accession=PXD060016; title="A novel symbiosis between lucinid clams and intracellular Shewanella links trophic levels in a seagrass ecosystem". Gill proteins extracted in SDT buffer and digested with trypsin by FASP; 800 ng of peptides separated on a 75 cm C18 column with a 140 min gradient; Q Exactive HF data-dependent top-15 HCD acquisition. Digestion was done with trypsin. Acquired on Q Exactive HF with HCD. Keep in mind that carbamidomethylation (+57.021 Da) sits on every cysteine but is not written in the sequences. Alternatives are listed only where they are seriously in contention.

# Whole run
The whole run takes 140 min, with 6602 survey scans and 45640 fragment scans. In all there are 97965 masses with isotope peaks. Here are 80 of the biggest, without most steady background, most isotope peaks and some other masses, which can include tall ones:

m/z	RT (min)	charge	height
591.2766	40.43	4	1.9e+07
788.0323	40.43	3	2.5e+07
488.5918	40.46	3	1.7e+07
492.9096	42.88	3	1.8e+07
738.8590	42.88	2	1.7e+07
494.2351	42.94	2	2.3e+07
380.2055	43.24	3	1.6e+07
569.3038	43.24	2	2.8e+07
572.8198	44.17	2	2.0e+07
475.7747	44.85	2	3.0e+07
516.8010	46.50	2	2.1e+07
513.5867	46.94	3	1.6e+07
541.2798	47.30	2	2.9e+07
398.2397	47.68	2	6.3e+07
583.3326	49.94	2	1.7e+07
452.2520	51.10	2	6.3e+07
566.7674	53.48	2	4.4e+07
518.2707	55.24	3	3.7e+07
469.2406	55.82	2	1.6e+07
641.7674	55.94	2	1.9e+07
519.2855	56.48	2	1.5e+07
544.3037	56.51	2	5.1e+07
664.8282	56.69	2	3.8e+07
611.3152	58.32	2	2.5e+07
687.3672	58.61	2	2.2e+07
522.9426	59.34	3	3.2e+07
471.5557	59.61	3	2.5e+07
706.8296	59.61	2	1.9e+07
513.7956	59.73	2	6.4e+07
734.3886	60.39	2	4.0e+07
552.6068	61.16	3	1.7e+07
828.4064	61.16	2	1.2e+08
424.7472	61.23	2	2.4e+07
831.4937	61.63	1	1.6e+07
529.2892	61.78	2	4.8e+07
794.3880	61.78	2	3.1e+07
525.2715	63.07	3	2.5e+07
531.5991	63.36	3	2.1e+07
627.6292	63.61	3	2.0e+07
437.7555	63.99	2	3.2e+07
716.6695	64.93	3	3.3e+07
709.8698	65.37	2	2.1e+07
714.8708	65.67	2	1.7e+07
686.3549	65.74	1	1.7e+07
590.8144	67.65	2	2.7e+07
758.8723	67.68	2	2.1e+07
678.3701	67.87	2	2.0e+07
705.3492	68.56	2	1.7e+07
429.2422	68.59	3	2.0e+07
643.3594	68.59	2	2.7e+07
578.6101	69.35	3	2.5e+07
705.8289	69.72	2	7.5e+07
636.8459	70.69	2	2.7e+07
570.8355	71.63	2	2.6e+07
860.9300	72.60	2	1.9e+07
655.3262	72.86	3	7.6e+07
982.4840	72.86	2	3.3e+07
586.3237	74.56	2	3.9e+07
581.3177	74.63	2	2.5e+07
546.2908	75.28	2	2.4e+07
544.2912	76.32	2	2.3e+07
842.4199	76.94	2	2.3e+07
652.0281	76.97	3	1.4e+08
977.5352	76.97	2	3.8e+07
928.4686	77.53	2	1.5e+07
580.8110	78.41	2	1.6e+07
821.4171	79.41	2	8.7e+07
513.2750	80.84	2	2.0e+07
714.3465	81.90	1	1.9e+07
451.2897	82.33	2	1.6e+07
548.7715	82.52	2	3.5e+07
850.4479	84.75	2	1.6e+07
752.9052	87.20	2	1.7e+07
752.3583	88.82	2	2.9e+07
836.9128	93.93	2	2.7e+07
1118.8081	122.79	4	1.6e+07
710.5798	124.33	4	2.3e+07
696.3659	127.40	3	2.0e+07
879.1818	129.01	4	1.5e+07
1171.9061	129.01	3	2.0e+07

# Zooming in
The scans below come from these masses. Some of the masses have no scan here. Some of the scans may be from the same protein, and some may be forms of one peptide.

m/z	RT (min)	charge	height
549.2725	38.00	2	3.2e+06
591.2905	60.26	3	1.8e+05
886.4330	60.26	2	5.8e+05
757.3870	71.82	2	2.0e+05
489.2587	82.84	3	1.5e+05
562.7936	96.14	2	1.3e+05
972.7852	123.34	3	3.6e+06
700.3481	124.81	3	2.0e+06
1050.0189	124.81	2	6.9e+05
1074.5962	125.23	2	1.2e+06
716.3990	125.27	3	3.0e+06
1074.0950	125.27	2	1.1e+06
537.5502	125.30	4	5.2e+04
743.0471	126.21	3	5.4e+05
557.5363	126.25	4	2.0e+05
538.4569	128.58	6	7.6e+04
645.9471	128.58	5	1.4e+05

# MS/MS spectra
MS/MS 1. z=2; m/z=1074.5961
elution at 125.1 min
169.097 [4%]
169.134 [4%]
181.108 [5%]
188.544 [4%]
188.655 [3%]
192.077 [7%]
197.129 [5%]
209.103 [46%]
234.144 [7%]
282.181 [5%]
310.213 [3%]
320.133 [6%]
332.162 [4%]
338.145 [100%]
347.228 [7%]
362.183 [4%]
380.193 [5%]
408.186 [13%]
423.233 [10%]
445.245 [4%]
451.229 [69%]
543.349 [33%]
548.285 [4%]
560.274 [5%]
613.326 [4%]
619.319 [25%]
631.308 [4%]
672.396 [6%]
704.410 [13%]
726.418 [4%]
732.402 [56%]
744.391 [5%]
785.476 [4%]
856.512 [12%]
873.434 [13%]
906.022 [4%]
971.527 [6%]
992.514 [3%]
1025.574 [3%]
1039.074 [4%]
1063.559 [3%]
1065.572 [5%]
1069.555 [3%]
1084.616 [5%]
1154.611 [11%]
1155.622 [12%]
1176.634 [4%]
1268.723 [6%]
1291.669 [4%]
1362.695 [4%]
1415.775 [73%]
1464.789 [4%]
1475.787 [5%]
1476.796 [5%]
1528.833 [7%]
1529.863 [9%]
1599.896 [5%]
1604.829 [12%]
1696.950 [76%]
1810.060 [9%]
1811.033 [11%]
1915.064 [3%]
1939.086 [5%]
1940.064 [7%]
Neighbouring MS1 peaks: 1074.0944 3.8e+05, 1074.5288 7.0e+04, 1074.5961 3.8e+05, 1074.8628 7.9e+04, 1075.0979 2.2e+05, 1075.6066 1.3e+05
What each peak is:
m/z 234.144: y2+ +SK
m/z 347.228: y3+ +I
m/z 543.349: y5+ +PV
m/z 672.396: y6+ +E
m/z 785.476: y7+ +L
m/z 856.512: y8+ +A
m/z 1084.616: y10+ +ID
m/z 1415.775: y13+ +PYA
m/z 1599.896: y15+ +AL
m/z 1696.950: y16+ +P
m/z 1939.086: y18+ +EL
m/z 209.103: b2+ +AH
m/z 338.145: b3+ +E
m/z 451.229: b4+ +L
m/z 548.285: b5+ +P
m/z 619.319: b6+ +A
m/z 732.402: b7+ +L
m/z 992.514: b9+ +PY
m/z 1063.559: b10+ +A
m/z 1176.634: b11+ +I
m/z 1291.669: b12+ +D
m/z 1362.695: b13+ +A
m/z 1475.787: b14+ +L
m/z 1604.829: b15+ +E
m/z 320.133: b3-H2O+
m/z 181.108: a2+
m/z 423.233: a4+
m/z 704.410: a7+
m/z 1065.572: parent-NH3++
m/z 169.097: internal PA
m/z 169.134: internal PV-CO
m/z 197.129: internal PV
m/z 282.181: internal LPA
m/z 310.213: internal PVI
m/z 332.162: internal PYA
m/z 362.183: internal HEL-H2O
m/z 380.193: internal HEL
m/z 445.245: internal ALPY
m/z 560.274: internal PYAID
m/z 631.308: internal PYAIDA
m/z 1476.796: b14+ isotope
Match: AHELPALPYAIDALEPVISK isolated at M+1
Reliability: near certain, 99%

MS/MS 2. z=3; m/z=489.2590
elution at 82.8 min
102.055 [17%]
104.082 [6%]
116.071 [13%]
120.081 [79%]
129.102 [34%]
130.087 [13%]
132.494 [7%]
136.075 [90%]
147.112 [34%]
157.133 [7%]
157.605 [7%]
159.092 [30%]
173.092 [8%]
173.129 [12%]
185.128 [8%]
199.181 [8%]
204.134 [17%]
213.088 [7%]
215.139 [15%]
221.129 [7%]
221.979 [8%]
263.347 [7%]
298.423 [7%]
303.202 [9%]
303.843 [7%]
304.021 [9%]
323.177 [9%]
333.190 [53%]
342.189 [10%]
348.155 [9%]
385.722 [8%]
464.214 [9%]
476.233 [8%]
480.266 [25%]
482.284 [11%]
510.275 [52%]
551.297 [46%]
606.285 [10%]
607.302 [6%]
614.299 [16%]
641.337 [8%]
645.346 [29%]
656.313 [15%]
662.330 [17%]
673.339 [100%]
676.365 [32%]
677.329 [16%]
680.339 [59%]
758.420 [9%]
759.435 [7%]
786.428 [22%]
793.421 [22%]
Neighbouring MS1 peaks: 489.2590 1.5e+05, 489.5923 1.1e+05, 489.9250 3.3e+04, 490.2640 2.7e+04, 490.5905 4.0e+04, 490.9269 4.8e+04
What each peak is:
m/z 147.112: y1+ +K
m/z 333.190: y2+ +W
m/z 480.266: y3+ +F
m/z 551.297: y4+ +A
m/z 680.339: y5+ +E
m/z 793.421: y6+ +L
m/z 676.365: y11++
m/z 342.189: b3+ +NAR
m/z 510.275: b5+ +PA
m/z 673.339: b6+ +Y
m/z 786.428: b7+ +L
m/z 129.102: y1-H2O+
m/z 130.087: y1-NH3+
m/z 662.330: y5-H2O+
m/z 656.313: b6-NH3+
m/z 482.284: a5+
m/z 645.346: a6+
m/z 348.155: internal EAF
m/z 102.055: imm. E
m/z 120.081: imm. F
m/z 136.075: imm. Y
m/z 159.092: imm. W
Match: NARPAYLEAFWK
Reliability: near certain, 99%

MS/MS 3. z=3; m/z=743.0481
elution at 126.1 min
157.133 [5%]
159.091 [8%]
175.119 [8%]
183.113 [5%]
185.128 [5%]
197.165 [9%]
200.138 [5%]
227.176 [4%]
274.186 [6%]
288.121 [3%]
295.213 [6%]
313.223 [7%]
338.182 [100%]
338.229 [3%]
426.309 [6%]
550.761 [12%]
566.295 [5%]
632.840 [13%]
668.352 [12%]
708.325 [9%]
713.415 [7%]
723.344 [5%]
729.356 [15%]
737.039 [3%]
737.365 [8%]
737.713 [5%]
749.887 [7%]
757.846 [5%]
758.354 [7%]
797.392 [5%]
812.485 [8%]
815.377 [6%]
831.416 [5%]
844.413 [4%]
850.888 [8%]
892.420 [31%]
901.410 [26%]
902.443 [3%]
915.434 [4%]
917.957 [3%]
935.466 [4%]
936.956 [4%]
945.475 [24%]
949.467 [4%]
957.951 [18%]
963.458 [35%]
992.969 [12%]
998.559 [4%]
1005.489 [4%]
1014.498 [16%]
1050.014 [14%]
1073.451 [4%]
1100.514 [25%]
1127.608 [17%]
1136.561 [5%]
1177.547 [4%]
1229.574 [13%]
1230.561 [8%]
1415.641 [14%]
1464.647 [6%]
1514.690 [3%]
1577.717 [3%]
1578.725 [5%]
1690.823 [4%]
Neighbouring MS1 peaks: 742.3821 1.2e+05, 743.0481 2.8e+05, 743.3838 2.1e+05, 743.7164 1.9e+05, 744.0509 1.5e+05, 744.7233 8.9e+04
What each peak is:
m/z 175.119: y1+ +R
m/z 338.182: y2+ +Y
m/z 566.295: y4+ +ID
m/z 729.356: y5+ +Y
m/z 892.420: y6+ +Y
m/z 963.458: y7+ +A
m/z 1100.514: y8+ +H
m/z 550.761: y8++
m/z 1229.574: y9+ +E
m/z 1415.641: y10+ +W
m/z 708.325: y10++
m/z 1514.690: y11+ +V
m/z 757.846: y11++
m/z 815.377: y12++ +D
m/z 850.888: y13++ +A
m/z 901.410: y14++ +T
m/z 957.951: y15++ +L
m/z 1014.498: y16++ +L
m/z 1050.014: y17++ +A
m/z 200.138: b2+ +KA
m/z 313.223: b3+ +L
m/z 426.309: b4+ +L
m/z 713.415: b7+ +TAD
m/z 812.485: b8+ +V
m/z 998.559: b9+ +W
m/z 1127.608: b10+ +E
m/z 632.840: b11++ +H
m/z 668.352: b12++ +A
m/z 749.887: b13++ +Y
m/z 831.416: b14++ +Y
m/z 945.475: b16++ +ID
m/z 1005.489: y16-H2O++
m/z 183.113: b2-NH3+
m/z 295.213: b3-H2O+
m/z 936.956: b16-NH3++
m/z 737.039: parent-H2O+++
m/z 737.365: parent-NH3+++
m/z 157.133: internal AL-CO
m/z 185.128: internal AL
m/z 227.176: internal LL
m/z 288.121: internal TAD
m/z 159.091: imm. W
m/z 758.354: y11++ isotope
Match: KALLTADVWEHAYYIDYR
Reliability: near certain, 99%

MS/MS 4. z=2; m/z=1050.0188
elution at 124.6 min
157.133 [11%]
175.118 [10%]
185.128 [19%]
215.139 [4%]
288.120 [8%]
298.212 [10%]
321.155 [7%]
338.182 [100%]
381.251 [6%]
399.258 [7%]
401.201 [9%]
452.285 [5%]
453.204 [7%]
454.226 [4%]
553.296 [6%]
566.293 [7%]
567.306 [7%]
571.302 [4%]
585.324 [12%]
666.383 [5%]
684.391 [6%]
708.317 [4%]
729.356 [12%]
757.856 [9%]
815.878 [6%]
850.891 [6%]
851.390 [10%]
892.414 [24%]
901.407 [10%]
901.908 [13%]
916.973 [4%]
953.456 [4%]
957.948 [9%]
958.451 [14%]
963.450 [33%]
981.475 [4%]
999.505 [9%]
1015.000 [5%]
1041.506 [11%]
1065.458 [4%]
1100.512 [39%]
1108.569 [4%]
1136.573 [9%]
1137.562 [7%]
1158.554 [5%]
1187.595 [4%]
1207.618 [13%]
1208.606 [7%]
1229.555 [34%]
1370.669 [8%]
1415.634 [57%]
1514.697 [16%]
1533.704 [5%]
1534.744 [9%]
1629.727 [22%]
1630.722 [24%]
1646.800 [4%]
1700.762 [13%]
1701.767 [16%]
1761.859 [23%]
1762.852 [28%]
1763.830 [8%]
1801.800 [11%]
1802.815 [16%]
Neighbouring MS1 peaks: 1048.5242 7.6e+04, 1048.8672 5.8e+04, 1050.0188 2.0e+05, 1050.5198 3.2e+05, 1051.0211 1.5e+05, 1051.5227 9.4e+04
Against scan 3, the neutral mass is about 128.10 Da lighter. Recurring here: that scan's y9+, y10+, y10++, y11+, y11++, y13++, y14++ and y15++. Moved by the same mass: scan 3's b3+ to 185.128 (b2+ here), b4+ to 298.212 (b3+ here), b7+ to 585.324 (b6+ here), b8+ to 684.391 (b7+ here), b10+ to 999.505 (b9+ here).
What each peak is:
m/z 175.118: y1+ +R
m/z 338.182: y2+ +Y
m/z 453.204: y3+ +D
m/z 566.293: y4+ +I
m/z 729.356: y5+ +Y
m/z 892.414: y6+ +Y
m/z 963.450: y7+ +A
m/z 1100.512: y8+ +H
m/z 1229.555: y9+ +E
m/z 1415.634: y10+ +W
m/z 708.317: y10++
m/z 1514.697: y11+ +V
m/z 757.856: y11++
m/z 1629.727: y12+ +D
m/z 1700.762: y13+ +A
m/z 850.891: y13++
m/z 1801.800: y14+ +T
m/z 901.407: y14++
m/z 957.948: y15++ +L
m/z 185.128: b2+ +AL
m/z 298.212: b3+ +L
m/z 399.258: b4+ +T
m/z 585.324: b6+ +AD
m/z 684.391: b7+ +V
m/z 999.505: b9+ +WE
m/z 1136.573: b10+ +H
m/z 1207.618: b11+ +A
m/z 1370.669: b12+ +Y
m/z 1646.800: b14+ +YI
m/z 1761.859: b15+ +D
m/z 321.155: y2-NH3+
m/z 381.251: b4-H2O+
m/z 452.285: b5-H2O+
m/z 567.306: b6-H2O+
m/z 666.383: b7-H2O+
m/z 157.133: a2+
m/z 1108.569: a10+
m/z 1041.506: parent-NH3++
m/z 215.139: internal LT
m/z 288.120: internal TAD
m/z 401.201: internal LTAD
m/z 851.390: y13++ isotope
m/z 901.908: y14++ isotope
m/z 958.451: y15++ isotope
m/z 1630.722: y12+ isotope
m/z 1701.767: y13+ isotope
m/z 1762.852: b15+ isotope
m/z 1802.815: y14+ isotope
Match: ALLTADVWEHAYYIDYR
Reliability: near certain, 99%

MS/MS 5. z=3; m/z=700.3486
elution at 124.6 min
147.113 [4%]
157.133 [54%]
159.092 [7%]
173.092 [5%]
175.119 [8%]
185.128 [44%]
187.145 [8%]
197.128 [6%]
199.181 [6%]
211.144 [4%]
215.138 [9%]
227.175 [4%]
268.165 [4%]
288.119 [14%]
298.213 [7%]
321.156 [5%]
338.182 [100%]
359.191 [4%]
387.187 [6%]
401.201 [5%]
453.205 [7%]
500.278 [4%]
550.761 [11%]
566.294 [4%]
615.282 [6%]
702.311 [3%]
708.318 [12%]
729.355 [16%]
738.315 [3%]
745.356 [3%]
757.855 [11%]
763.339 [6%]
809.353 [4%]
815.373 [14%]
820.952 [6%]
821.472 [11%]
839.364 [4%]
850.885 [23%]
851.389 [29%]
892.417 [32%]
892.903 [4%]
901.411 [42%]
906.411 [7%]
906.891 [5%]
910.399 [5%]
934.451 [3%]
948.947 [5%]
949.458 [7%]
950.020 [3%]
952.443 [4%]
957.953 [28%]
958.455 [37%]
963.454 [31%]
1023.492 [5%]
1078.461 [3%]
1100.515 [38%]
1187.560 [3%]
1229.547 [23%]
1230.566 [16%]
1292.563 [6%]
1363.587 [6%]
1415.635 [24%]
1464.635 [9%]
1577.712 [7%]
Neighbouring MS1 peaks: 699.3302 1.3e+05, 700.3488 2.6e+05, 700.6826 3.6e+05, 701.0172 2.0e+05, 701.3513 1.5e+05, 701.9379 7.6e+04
The same neutral mass as scan 4, at another charge and at about the same time. Shared peaks include that scan's y8+, y9+, y10+, y10++, y11++, y13++, y14++ and y15++.
What each peak is:
m/z 175.119: y1+ +R
m/z 338.182: y2+ +Y
m/z 453.205: y3+ +D
m/z 566.294: y4+ +I
m/z 729.355: y5+ +Y
m/z 892.417: y6+ +Y
m/z 963.454: y7+ +A
m/z 1100.515: y8+ +H
m/z 550.761: y8++
m/z 1229.547: y9+ +E
m/z 615.282: y9++
m/z 1415.635: y10+ +W
m/z 708.318: y10++
m/z 757.855: y11++ +V
m/z 815.373: y12++ +D
m/z 850.885: y13++ +A
m/z 901.411: y14++ +T
m/z 957.953: y15++ +L
m/z 185.128: b2+ +AL
m/z 298.213: b3+ +L
m/z 321.156: y2-NH3+
m/z 892.903: y14-NH3++
m/z 948.947: y15-H2O++
m/z 157.133: a2+
m/z 173.092: internal TA
m/z 187.145: internal LT-CO
m/z 197.128: internal LT-H2O
m/z 199.181: internal LL-CO
m/z 215.138: internal LT
m/z 227.175: internal LL
m/z 288.119: internal TAD
m/z 387.187: internal TADV
m/z 401.201: internal LTAD
m/z 159.092: imm. W
m/z 851.389: y13++ isotope
m/z 958.455: y15++ isotope
Match: ALLTADVWEHAYYIDYR
Reliability: near certain, 99%

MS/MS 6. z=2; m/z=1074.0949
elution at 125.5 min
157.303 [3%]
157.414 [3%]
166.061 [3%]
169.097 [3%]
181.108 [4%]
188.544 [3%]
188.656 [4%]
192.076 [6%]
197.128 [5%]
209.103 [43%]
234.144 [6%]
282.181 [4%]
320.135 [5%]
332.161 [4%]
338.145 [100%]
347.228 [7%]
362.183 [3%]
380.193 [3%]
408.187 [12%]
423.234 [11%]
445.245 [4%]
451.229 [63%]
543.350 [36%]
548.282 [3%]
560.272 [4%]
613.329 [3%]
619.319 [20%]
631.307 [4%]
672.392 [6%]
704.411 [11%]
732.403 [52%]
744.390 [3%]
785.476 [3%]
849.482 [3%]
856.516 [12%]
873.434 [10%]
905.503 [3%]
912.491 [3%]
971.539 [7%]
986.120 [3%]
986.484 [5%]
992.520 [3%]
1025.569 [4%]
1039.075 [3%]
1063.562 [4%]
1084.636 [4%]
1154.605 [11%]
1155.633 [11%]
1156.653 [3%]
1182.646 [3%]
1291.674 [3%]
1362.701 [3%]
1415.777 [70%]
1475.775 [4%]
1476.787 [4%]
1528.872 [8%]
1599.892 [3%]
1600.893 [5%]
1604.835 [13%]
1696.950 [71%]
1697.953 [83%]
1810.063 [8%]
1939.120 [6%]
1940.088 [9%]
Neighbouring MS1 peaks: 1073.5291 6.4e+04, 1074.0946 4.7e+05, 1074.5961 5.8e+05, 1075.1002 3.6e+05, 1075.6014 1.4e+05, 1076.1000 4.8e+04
What each peak is:
m/z 234.144: y2+ +SK
m/z 347.228: y3+ +I
m/z 543.350: y5+ +PV
m/z 672.392: y6+ +E
m/z 785.476: y7+ +L
m/z 856.516: y8+ +A
m/z 971.539: y9+ +D
m/z 1415.777: y13+
m/z 1528.872: y14+ +L
m/z 1599.892: y15+ +A
m/z 1696.950: y16+ +P
m/z 209.103: b2+ +AH
m/z 338.145: b3+ +E
m/z 451.229: b4+ +L
m/z 548.282: b5+ +P
m/z 619.319: b6+ +A
m/z 732.403: b7+ +L
m/z 992.520: b9+ +PY
m/z 1063.562: b10+ +A
m/z 1291.674: b12+ +ID
m/z 1362.701: b13+ +A
m/z 1475.775: b14+ +L
m/z 1604.835: b15+ +E
m/z 320.135: b3-H2O+
m/z 181.108: a2+
m/z 423.234: a4+
m/z 704.411: a7+
m/z 169.097: internal PA
m/z 197.128: internal PV
m/z 282.181: internal LPA
m/z 332.161: internal PYA
m/z 362.183: internal HEL-H2O
m/z 380.193: internal HEL
m/z 445.245: internal ALPY
m/z 560.272: internal PYAID
m/z 613.329: internal PALPYA
m/z 631.307: internal PYAIDA
m/z 1476.787: b14+ isotope
m/z 1600.893: y15+ isotope
m/z 1697.953: y16+ isotope
Match: AHELPALPYAIDALEPVISK
Reliability: near certain, 99%

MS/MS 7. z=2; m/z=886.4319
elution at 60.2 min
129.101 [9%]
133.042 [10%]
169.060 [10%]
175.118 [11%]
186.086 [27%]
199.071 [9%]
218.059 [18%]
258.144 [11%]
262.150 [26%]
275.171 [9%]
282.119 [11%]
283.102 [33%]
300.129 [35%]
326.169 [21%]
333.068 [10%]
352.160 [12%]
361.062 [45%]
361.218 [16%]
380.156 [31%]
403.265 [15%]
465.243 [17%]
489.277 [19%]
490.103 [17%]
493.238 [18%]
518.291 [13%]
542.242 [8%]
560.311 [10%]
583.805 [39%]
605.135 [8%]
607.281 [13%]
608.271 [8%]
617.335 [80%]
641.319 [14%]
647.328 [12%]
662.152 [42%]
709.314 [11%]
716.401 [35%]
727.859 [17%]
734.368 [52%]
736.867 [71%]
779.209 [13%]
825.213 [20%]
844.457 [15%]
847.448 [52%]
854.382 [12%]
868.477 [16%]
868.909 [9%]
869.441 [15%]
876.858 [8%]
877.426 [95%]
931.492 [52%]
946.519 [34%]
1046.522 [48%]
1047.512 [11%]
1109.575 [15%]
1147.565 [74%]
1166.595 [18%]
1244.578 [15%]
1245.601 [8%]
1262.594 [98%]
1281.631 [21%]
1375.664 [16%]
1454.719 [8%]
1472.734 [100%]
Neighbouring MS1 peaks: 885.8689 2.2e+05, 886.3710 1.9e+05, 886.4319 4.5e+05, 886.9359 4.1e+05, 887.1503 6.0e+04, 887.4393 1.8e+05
What each peak is:
m/z 175.118: y1+ +R
m/z 262.150: y2+ +S
m/z 361.218: y3+ +V
m/z 489.277: y4+ +Q
m/z 560.311: y5+ +A
m/z 617.335: y6+ +G
m/z 716.401: y7+ +V
m/z 844.457: y8+ +Q
m/z 931.492: y9+ +S
m/z 1046.522: y10+ +D
m/z 1147.565: y11+ +T
m/z 1262.594: y12+ +D
m/z 1375.664: y13+ +L
m/z 1472.734: y14+ +P
m/z 736.867: y14++
m/z 186.086: b2+ +QG
m/z 300.129: b3+ +N
m/z 1244.578: y12-H2O+
m/z 1454.719: y14-H2O+
m/z 727.859: y14-H2O++
m/z 169.060: b2-NH3+
m/z 282.119: b3-H2O+
m/z 283.102: b3-NH3+
m/z 380.156: b4-NH3+
m/z 493.238: b5-NH3+
m/z 607.281: b6-H2O+
m/z 608.271: b6-NH3+
m/z 709.314: b7-NH3+
m/z 877.426: parent-H2O++
m/z 326.169: internal PLD
m/z 542.242: internal PLDTD
Match: QGNPLDTDSQVGAQVSR
Reliability: near certain, 99%

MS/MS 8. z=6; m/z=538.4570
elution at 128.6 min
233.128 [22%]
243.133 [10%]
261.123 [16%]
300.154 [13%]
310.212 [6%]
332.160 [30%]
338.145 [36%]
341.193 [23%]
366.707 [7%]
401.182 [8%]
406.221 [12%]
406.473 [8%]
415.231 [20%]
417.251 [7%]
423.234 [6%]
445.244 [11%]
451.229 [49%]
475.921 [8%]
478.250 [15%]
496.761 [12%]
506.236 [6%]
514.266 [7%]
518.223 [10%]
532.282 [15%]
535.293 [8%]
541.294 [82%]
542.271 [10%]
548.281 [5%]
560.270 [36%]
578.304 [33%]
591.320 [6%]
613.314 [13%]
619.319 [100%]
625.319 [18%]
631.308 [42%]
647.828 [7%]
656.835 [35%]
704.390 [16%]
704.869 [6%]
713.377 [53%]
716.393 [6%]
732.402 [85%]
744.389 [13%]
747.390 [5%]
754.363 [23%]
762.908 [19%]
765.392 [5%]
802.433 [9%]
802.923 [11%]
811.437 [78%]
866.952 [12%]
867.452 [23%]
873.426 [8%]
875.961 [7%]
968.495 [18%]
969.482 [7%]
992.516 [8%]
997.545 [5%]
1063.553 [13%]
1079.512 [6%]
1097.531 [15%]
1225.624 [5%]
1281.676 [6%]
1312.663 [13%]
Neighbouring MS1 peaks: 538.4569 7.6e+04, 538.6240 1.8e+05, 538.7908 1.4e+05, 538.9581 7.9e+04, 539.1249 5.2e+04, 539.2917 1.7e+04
Against scan 6, this peptide measures about 1078.52 Da heavier. Shared peaks include scan 6's b3+, b4+, b5+, b6+, b7+, b9+ and b10+. Moved by the same mass: scan 6's y2+ to 1312.663 (y11+ here).
What each peak is:
m/z 341.193: y3+ +HGK
m/z 478.250: y4+ +H
m/z 625.319: y5+ +F
m/z 754.363: y6+ +E
m/z 867.452: y7+ +L
m/z 968.495: y8+ +T
m/z 1097.531: y9+ +E
m/z 1225.624: y10+ +K
m/z 613.314: y10++
m/z 1312.663: y11+ +S
m/z 656.835: y11++
m/z 713.377: y12++ +I
m/z 475.921: y12+++
m/z 762.908: y13++ +V
m/z 811.437: y14++ +P
m/z 541.294: y14+++
m/z 875.961: y15++ +E
m/z 338.145: b3+ +AHE
m/z 451.229: b4+ +L
m/z 548.281: b5+ +P
m/z 619.319: b6+ +A
m/z 732.402: b7+ +L
m/z 366.707: b7++
m/z 415.231: b8++ +P
m/z 992.516: b9+ +Y
m/z 496.761: b9++
m/z 1063.553: b10+ +A
m/z 532.282: b10++
m/z 802.923: b15++
m/z 647.828: y11-H2O++
m/z 704.869: y12-NH3++
m/z 802.433: y14-H2O++
m/z 866.952: y15-H2O++
m/z 406.221: b8-H2O++
m/z 423.234: a4+
m/z 591.320: a6+
m/z 233.128: internal PY-CO
m/z 243.133: internal EL
m/z 261.123: internal PY
m/z 300.154: internal AID
m/z 310.212: internal PVI
m/z 332.160: internal PYA
m/z 445.244: internal ALPY
m/z 560.270: internal PYAID
m/z 631.308: internal PYAIDA
Match: AHELPALPYAIDALEPVISKETLEFHHGK
Reliability: near certain, 99%

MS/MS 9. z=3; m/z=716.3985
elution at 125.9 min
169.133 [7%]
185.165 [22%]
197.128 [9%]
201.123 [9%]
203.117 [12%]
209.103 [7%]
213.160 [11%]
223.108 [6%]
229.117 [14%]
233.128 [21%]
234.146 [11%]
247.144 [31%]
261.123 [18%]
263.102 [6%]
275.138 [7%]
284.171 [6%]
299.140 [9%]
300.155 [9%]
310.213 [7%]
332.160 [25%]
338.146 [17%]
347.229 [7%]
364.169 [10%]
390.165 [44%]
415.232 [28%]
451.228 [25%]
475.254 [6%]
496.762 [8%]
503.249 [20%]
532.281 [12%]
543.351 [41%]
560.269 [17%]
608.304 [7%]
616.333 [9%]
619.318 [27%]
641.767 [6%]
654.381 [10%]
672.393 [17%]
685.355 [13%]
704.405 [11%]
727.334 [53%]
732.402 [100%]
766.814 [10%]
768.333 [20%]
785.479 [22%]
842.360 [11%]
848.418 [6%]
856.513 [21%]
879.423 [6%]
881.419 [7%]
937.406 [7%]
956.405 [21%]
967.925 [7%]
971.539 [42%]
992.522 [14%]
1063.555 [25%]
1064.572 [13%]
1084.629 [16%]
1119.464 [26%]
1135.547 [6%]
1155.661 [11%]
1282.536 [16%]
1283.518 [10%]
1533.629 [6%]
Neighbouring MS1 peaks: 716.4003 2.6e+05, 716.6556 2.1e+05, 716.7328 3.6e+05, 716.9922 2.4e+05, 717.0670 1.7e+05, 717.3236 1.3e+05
The same neutral mass as scan 6, at another charge and at about the same time. Shared peaks include that scan's b10+, y2+, y3+, y5+, y6+, y7+, y8+ and y9+.
What each peak is:
m/z 234.146: y2+ +SK
m/z 347.229: y3+ +I
m/z 543.351: y5+ +PV
m/z 672.393: y6+ +E
m/z 785.479: y7+ +L
m/z 856.513: y8+ +A
m/z 971.539: y9+ +D
m/z 1084.629: y10+ +I
m/z 1155.661: y11+ +A
m/z 209.103: b2+ +AH
m/z 338.146: b3+ +E
m/z 451.228: b4+ +L
m/z 619.318: b6+ +PA
m/z 732.402: b7+ +L
m/z 415.232: b8++ +P
m/z 992.522: b9+ +Y
m/z 496.762: b9++
m/z 1063.555: b10+ +A
m/z 532.281: b10++
m/z 654.381: y6-H2O+
m/z 704.405: a7+
m/z 169.133: internal PV-CO
m/z 185.165: internal VI-CO
m/z 197.128: internal PV
m/z 201.123: internal IS
m/z 213.160: internal VI
m/z 229.117: internal ID
m/z 233.128: internal PY-CO
m/z 261.123: internal PY
m/z 300.155: internal AID
m/z 310.213: internal PVI
m/z 332.160: internal PYA
m/z 560.269: internal PYAID
Match: AHELPALPYAIDALEPVISK
Reliability: near certain, 99%

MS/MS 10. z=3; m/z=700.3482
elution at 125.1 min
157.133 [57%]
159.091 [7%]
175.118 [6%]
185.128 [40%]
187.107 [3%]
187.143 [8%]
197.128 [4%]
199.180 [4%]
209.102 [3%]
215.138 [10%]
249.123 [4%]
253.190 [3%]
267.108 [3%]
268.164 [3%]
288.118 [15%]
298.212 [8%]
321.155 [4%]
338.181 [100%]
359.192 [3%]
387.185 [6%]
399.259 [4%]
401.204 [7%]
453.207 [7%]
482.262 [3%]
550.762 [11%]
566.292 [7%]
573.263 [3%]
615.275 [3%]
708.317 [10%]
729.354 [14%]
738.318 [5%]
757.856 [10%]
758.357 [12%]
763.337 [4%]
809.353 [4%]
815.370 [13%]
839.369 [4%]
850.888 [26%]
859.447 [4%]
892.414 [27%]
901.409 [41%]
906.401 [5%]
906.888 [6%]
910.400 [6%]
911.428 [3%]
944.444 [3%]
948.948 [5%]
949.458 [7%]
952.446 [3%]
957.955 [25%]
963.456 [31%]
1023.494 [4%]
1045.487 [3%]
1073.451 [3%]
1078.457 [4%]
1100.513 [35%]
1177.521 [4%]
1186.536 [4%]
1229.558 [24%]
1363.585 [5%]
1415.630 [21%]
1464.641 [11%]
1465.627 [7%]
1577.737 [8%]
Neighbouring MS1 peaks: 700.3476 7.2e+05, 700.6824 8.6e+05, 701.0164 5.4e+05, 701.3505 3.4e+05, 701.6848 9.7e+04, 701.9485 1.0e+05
Same neutral mass as scan 4, in a different charge state and at about the same time. Recurring here: scan 4's y8+, y9+, y10+, y10++, y11++, y13++, y14++ and y15++.
What each peak is:
m/z 175.118: y1+ +R
m/z 338.181: y2+ +Y
m/z 453.207: y3+ +D
m/z 566.292: y4+ +I
m/z 729.354: y5+ +Y
m/z 892.414: y6+ +Y
m/z 963.456: y7+ +A
m/z 1100.513: y8+ +H
m/z 550.762: y8++
m/z 1229.558: y9+ +E
m/z 615.275: y9++
m/z 1415.630: y10+ +W
m/z 708.317: y10++
m/z 757.856: y11++ +V
m/z 815.370: y12++ +D
m/z 850.888: y13++ +A
m/z 901.409: y14++ +T
m/z 957.955: y15++ +L
m/z 185.128: b2+ +AL
m/z 298.212: b3+ +L
m/z 399.259: b4+ +T
m/z 321.155: y2-NH3+
m/z 948.948: y15-H2O++
m/z 758.357: b13-H2O++
m/z 157.133: a2+
m/z 187.143: internal LT-CO
m/z 197.128: internal LT-H2O
m/z 209.102: internal HA
m/z 215.138: internal LT
m/z 267.108: internal EH
m/z 288.118: internal TAD
m/z 387.185: internal TADV
m/z 401.204: internal LTAD
m/z 159.091: imm. W
Match: ALLTADVWEHAYYIDYR
Reliability: near certain, 99%

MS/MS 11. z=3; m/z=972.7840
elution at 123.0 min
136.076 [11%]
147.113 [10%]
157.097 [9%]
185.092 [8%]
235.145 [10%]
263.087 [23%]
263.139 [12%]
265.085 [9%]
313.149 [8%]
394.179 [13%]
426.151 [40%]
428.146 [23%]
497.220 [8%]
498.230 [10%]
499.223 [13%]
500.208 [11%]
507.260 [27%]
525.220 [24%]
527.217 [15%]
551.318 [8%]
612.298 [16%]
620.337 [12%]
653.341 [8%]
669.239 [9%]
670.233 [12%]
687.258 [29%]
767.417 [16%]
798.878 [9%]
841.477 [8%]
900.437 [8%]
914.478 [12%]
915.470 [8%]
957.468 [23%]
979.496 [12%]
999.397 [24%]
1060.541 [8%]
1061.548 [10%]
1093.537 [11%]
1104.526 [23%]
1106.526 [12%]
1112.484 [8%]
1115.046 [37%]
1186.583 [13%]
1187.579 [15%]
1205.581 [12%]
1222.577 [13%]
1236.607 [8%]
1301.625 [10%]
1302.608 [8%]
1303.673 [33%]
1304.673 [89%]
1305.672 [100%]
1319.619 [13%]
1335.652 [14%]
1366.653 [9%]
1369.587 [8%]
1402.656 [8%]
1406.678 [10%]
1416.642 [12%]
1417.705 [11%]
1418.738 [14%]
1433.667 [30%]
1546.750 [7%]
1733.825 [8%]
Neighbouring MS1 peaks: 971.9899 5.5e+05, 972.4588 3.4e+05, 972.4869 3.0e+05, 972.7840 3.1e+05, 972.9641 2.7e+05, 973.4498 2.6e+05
What each peak is:
m/z 147.113: y1+ +K
m/z 1733.825: y15+
m/z 185.092: b2+ +SP
m/z 687.258: b7+
m/z 999.397: b11+
m/z 1112.484: b12+ +L
m/z 1369.587: b15+ +ADA
m/z 1302.608: y11-H2O+
m/z 1416.642: y12-H2O+
m/z 670.233: b7-NH3+
m/z 157.097: a2+
Match: SPSDDNAPSGALADAINSTFGSFDEFRK
Reliability: very likely, 90%

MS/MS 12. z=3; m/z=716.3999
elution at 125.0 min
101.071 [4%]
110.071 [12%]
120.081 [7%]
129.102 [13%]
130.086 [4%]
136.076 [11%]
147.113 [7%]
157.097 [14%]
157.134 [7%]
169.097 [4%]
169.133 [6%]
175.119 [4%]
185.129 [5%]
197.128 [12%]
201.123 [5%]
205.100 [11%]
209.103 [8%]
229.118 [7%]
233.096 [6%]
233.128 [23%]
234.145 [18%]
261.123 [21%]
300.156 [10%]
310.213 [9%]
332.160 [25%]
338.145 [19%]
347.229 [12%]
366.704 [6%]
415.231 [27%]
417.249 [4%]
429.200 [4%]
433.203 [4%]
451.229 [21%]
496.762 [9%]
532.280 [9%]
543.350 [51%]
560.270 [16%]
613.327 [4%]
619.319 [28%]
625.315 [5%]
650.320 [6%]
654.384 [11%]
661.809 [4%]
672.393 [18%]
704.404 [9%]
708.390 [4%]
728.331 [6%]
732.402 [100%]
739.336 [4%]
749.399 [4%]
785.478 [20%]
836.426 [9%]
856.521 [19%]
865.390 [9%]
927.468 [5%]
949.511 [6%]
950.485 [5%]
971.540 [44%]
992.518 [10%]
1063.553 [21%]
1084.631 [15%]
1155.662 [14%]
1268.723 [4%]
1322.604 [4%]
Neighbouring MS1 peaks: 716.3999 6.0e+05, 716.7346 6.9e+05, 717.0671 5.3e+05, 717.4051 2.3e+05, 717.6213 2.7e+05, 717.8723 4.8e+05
The same neutral mass as scan 6, at another charge. Shared peaks include scan 6's b10+, y2+, y3+, y5+, y6+, y7+, y8+ and y9+.
What each peak is:
m/z 147.113: y1+ +K
m/z 234.145: y2+ +S
m/z 347.229: y3+ +I
m/z 543.350: y5+ +PV
m/z 672.393: y6+ +E
m/z 785.478: y7+ +L
m/z 856.521: y8+ +A
m/z 971.540: y9+ +D
m/z 1084.631: y10+ +I
m/z 1155.662: y11+ +A
m/z 708.390: y13++ +PY
m/z 209.103: b2+ +AH
m/z 338.145: b3+ +E
m/z 451.229: b4+ +L
m/z 619.319: b6+ +PA
m/z 732.402: b7+ +L
m/z 366.704: b7++
m/z 415.231: b8++ +P
m/z 992.518: b9+ +Y
m/z 496.762: b9++
m/z 1063.553: b10+ +A
m/z 532.280: b10++
m/z 129.102: y1-H2O+
m/z 130.086: y1-NH3+
m/z 654.384: y6-H2O+
m/z 704.404: a7+
m/z 157.134: internal AL-CO
m/z 169.097: internal PA
m/z 169.133: internal PV-CO
m/z 185.129: internal AL
m/z 197.128: internal PV
m/z 201.123: internal IS
m/z 229.118: internal ID
m/z 233.128: internal PY-CO
m/z 261.123: internal PY
m/z 300.156: internal AID
m/z 310.213: internal PVI
m/z 332.160: internal PYA
m/z 429.200: internal DALE
m/z 560.270: internal PYAID
m/z 110.071: imm. H
m/z 136.076: imm. Y
Match: AHELPALPYAIDALEPVISK
Reliability: near certain, 99%

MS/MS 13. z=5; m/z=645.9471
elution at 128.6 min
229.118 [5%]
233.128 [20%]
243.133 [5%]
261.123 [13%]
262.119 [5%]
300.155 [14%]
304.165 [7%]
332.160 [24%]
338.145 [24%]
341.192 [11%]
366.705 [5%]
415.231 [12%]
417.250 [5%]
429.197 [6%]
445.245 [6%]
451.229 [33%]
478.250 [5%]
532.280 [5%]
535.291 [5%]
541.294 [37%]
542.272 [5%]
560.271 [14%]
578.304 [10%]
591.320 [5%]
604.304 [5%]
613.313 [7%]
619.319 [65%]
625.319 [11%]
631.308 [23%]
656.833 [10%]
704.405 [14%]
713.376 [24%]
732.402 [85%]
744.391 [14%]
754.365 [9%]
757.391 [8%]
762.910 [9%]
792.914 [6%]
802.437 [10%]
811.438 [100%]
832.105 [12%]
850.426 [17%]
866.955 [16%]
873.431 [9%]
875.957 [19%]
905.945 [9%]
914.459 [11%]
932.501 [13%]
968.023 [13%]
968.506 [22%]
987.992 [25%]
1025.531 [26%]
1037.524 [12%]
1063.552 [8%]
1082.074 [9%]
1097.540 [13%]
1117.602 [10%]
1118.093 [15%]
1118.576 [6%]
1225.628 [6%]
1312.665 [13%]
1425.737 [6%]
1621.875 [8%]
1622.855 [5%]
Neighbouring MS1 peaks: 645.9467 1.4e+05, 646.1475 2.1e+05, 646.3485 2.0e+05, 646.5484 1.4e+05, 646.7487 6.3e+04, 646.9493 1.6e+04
The same neutral mass as scan 8, at another charge and at about the same time. Shared peaks include scan 8's y10++, y11+, y11++, y12++, y13++, y14++, y14+++ and y15++.
What each peak is:
m/z 341.192: y3+ +HGK
m/z 478.250: y4+ +H
m/z 625.319: y5+ +F
m/z 754.365: y6+ +E
m/z 1097.540: y9+ +ETL
m/z 1225.628: y10+ +K
m/z 613.313: y10++
m/z 1312.665: y11+ +S
m/z 656.833: y11++
m/z 1425.737: y12+ +I
m/z 713.376: y12++
m/z 762.910: y13++ +V
m/z 1621.875: y14+ +P
m/z 811.438: y14++
m/z 541.294: y14+++
m/z 875.957: y15++ +E
m/z 932.501: y16++ +L
m/z 968.023: y17++ +A
m/z 1025.531: y18++ +D
m/z 1082.074: y19++ +I
m/z 1117.602: y20++ +A
m/z 832.105: y22+++ +PY
m/z 338.145: b3+ +AHE
m/z 451.229: b4+ +L
m/z 619.319: b6+ +PA
m/z 732.402: b7+ +L
m/z 366.705: b7++
m/z 415.231: b8++ +P
m/z 1063.552: b10+ +YA
m/z 532.280: b10++
m/z 850.426: y7-NH3+
m/z 802.437: y14-H2O++
m/z 866.955: y15-H2O++
m/z 591.320: a6+
m/z 704.405: a7+
m/z 229.118: internal ID
m/z 233.128: internal PY-CO
m/z 243.133: internal EL
m/z 261.123: internal PY
m/z 300.155: internal AID
m/z 332.160: internal PYA
m/z 429.197: internal DALE
m/z 445.245: internal ALPY
m/z 560.271: internal PYAID
m/z 631.308: internal PYAIDA
Match: AHELPALPYAIDALEPVISKETLEFHHGK
Reliability: near certain, 99%

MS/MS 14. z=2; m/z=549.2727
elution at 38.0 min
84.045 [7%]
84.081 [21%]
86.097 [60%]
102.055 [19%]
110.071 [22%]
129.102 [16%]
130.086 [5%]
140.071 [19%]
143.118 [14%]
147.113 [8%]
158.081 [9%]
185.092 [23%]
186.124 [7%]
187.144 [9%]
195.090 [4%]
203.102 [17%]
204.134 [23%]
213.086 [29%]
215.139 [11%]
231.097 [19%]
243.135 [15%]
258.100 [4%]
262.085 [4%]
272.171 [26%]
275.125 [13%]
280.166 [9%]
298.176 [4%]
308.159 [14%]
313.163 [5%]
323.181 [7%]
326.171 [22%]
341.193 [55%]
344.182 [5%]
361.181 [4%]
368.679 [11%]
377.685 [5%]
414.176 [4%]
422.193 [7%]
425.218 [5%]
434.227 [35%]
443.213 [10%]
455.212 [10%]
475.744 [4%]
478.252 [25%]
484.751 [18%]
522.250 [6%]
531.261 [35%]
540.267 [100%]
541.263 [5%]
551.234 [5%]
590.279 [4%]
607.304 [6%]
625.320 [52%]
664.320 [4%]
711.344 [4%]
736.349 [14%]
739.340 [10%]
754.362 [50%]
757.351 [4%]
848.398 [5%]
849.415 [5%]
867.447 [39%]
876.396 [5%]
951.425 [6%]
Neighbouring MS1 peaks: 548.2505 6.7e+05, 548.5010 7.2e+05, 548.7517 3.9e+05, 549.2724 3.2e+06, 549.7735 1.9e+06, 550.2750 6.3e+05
Compared with scan 8, the neutral mass is about 2128.17 Da lighter. Recurring here: scan 8's y3+, y4+, y5+, y6+ and y7+.
What each peak is:
m/z 147.113: y1+ +K
m/z 204.134: y2+ +G
m/z 341.193: y3+ +H
m/z 478.252: y4+ +H
m/z 625.320: y5+ +F
m/z 313.163: y5++
m/z 754.362: y6+ +E
m/z 377.685: y6++
m/z 867.447: y7+ +L
m/z 434.227: y7++
m/z 484.751: y8++ +T
m/z 231.097: b2+ +ET
m/z 344.182: b3+ +L
m/z 757.351: b6+ +EFH
m/z 951.425: b8+ +HG
m/z 129.102: y1-H2O+
m/z 130.086: y1-NH3+
m/z 186.124: y2-H2O+
m/z 323.181: y3-H2O+
m/z 736.349: y6-H2O+
m/z 368.679: y6-H2O++
m/z 425.218: y7-H2O++
m/z 475.744: y8-H2O++
m/z 213.086: b2-H2O+
m/z 326.171: b3-H2O+
m/z 455.212: b4-H2O+
m/z 739.340: b6-H2O+
m/z 876.396: b7-H2O+
m/z 102.055: a1+
m/z 203.102: a2+
m/z 540.267: parent-H2O++
m/z 187.144: internal TL-CO
m/z 215.139: internal TL
m/z 243.135: internal LE
m/z 275.125: internal HH
m/z 414.176: internal EFH
m/z 422.193: internal FHH
m/z 551.234: internal EFHH
m/z 84.045: imm. E-H2O
m/z 84.081: imm. K-NH3
m/z 86.097: imm. L/I
m/z 110.071: imm. H
Match: ETLEFHHGK
Reliability: near certain, 99%

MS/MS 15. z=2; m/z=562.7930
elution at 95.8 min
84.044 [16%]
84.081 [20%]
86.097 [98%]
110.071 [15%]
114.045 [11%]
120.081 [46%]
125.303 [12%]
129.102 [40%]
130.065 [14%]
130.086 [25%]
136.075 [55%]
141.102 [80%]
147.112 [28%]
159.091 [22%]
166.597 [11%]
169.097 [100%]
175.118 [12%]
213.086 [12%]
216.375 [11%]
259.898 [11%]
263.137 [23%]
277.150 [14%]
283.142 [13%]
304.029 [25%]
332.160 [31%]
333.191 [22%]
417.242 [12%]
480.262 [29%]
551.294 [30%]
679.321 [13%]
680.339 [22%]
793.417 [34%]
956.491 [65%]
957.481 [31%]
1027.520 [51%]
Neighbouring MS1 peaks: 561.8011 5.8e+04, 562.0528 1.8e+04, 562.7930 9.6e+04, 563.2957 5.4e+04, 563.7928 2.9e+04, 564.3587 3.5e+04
Against scan 2, this peptide measures about 341.18 Da lighter. The peaks in common include scan 2's y1+, y2+, y3+, y4+, y5+ and y6+. Moved by the same mass: that scan's b5+ to 169.097 (b2+ here), b6+ to 332.160 (b3+ here).
What each peak is:
m/z 147.112: y1+ +K
m/z 333.191: y2+ +W
m/z 480.262: y3+ +F
m/z 551.294: y4+ +A
m/z 680.339: y5+ +E
m/z 793.417: y6+ +L
m/z 956.491: y7+ +Y
m/z 1027.520: y8+ +A
m/z 169.097: b2+ +PA
m/z 332.160: b3+ +Y
m/z 129.102: y1-H2O+
m/z 130.086: y1-NH3+
m/z 141.102: a2+
m/z 84.044: imm. E-H2O
m/z 84.081: imm. K-NH3
m/z 86.097: imm. L/I
m/z 120.081: imm. F
m/z 136.075: imm. Y
m/z 159.091: imm. W
Match: PAYLEAFWK
Reliability: near certain, 99%

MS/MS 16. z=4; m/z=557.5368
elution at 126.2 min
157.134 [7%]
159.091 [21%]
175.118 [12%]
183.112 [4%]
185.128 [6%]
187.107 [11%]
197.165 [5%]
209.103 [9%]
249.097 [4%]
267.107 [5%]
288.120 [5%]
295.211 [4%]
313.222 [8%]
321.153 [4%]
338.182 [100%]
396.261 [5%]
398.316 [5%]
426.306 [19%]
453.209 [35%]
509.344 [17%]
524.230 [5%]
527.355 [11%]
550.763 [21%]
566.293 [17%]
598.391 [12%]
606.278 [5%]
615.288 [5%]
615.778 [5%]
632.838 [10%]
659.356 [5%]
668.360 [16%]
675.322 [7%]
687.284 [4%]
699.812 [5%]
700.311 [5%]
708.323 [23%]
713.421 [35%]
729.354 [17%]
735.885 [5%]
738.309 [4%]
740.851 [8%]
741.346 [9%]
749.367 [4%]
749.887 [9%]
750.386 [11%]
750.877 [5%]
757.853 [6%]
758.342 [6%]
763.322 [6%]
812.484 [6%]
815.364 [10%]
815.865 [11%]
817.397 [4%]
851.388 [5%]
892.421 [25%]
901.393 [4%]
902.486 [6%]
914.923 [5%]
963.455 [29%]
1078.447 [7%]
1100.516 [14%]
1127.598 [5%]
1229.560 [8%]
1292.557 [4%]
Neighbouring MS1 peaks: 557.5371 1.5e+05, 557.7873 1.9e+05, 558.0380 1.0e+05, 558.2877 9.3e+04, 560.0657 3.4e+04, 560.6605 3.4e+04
The same neutral mass as scan 3, in a different charge state and at about the same time. The peaks in common include scan 3's y6+, y7+, y8+, y8++, y9+, y10++, y11++ and y12++.
What each peak is:
m/z 175.118: y1+ +R
m/z 338.182: y2+ +Y
m/z 453.209: y3+ +D
m/z 566.293: y4+ +I
m/z 729.354: y5+ +Y
m/z 892.421: y6+ +Y
m/z 963.455: y7+ +A
m/z 1100.516: y8+ +H
m/z 550.763: y8++
m/z 1229.560: y9+ +E
m/z 615.288: y9++
m/z 708.323: y10++ +W
m/z 757.853: y11++ +V
m/z 815.364: y12++ +D
m/z 313.222: b3+ +KAL
m/z 426.306: b4+ +L
m/z 527.355: b5+ +T
m/z 598.391: b6+ +A
m/z 713.421: b7+ +D
m/z 812.484: b8+ +V
m/z 1127.598: b10+ +WE
m/z 632.838: b11++ +H
m/z 668.360: b12++ +A
m/z 749.887: b13++ +Y
m/z 321.153: y2-NH3+
m/z 606.278: y9-H2O++
m/z 699.812: y10-NH3++
m/z 183.112: b2-NH3+
m/z 295.211: b3-H2O+
m/z 509.344: b5-H2O+
m/z 659.356: b12-H2O++
m/z 157.134: internal AL-CO
m/z 185.128: internal AL
m/z 209.103: internal HA
m/z 249.097: internal EH-H2O
m/z 267.107: internal EH
m/z 288.120: internal TAD
m/z 159.091: imm. W
m/z 700.311: y10-NH3++ isotope
m/z 750.386: b13++ isotope
m/z 815.865: y12++ isotope
Match: KALLTADVWEHAYYIDYR
Reliability: near certain, 99%

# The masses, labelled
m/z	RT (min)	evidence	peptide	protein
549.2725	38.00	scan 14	ETLEFHHGK	Superoxide dismutase (A0A9E4TU26)
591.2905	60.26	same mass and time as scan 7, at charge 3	QGNPLDTDSQVGAQVSR	-
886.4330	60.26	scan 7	QGNPLDTDSQVGAQVSR	-
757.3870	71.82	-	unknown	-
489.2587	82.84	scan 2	NARPAYLEAFWK	Superoxide dismutase (A0A9E4TU26)
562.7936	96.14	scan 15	PAYLEAFWK	Superoxide dismutase (A0A9E4TU26)
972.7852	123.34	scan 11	SPSDDNAPSGALADAINSTFGSFDEFRK	a variant or close relative of Superoxide dismutase (A0A9E4TU26)
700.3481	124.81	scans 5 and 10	ALLTADVWEHAYYIDYR	Superoxide dismutase (A0A9E4TU26)
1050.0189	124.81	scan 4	ALLTADVWEHAYYIDYR	Superoxide dismutase (A0A9E4TU26)
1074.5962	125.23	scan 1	AHELPALPYAIDALEPVISK isolated at M+1	Superoxide dismutase (A0A9E4TU26)
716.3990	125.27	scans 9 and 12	AHELPALPYAIDALEPVISK	Superoxide dismutase (A0A9E4TU26)
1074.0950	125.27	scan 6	AHELPALPYAIDALEPVISK	Superoxide dismutase (A0A9E4TU26)
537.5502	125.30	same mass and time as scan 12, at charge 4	AHELPALPYAIDALEPVISK	Superoxide dismutase (A0A9E4TU26)
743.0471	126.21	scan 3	KALLTADVWEHAYYIDYR	Superoxide dismutase (A0A9E4TU26)
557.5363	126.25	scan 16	KALLTADVWEHAYYIDYR	Superoxide dismutase (A0A9E4TU26)
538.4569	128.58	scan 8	AHELPALPYAIDALEPVISKETLEFHHGK	Superoxide dismutase (A0A9E4TU26)
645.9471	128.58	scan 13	AHELPALPYAIDALEPVISKETLEFHHGK	Superoxide dismutase (A0A9E4TU26)

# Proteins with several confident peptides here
- Scans 1, 2, 3, 4, 5, 6, 8, 9, 10, 11, 12, 13, 14, 15 and 16: 8 peptides of Superoxide dismutase (JAY77_10820, A0A9E4TU26, Candidatus Thiodiazotropha) or of its close relatives.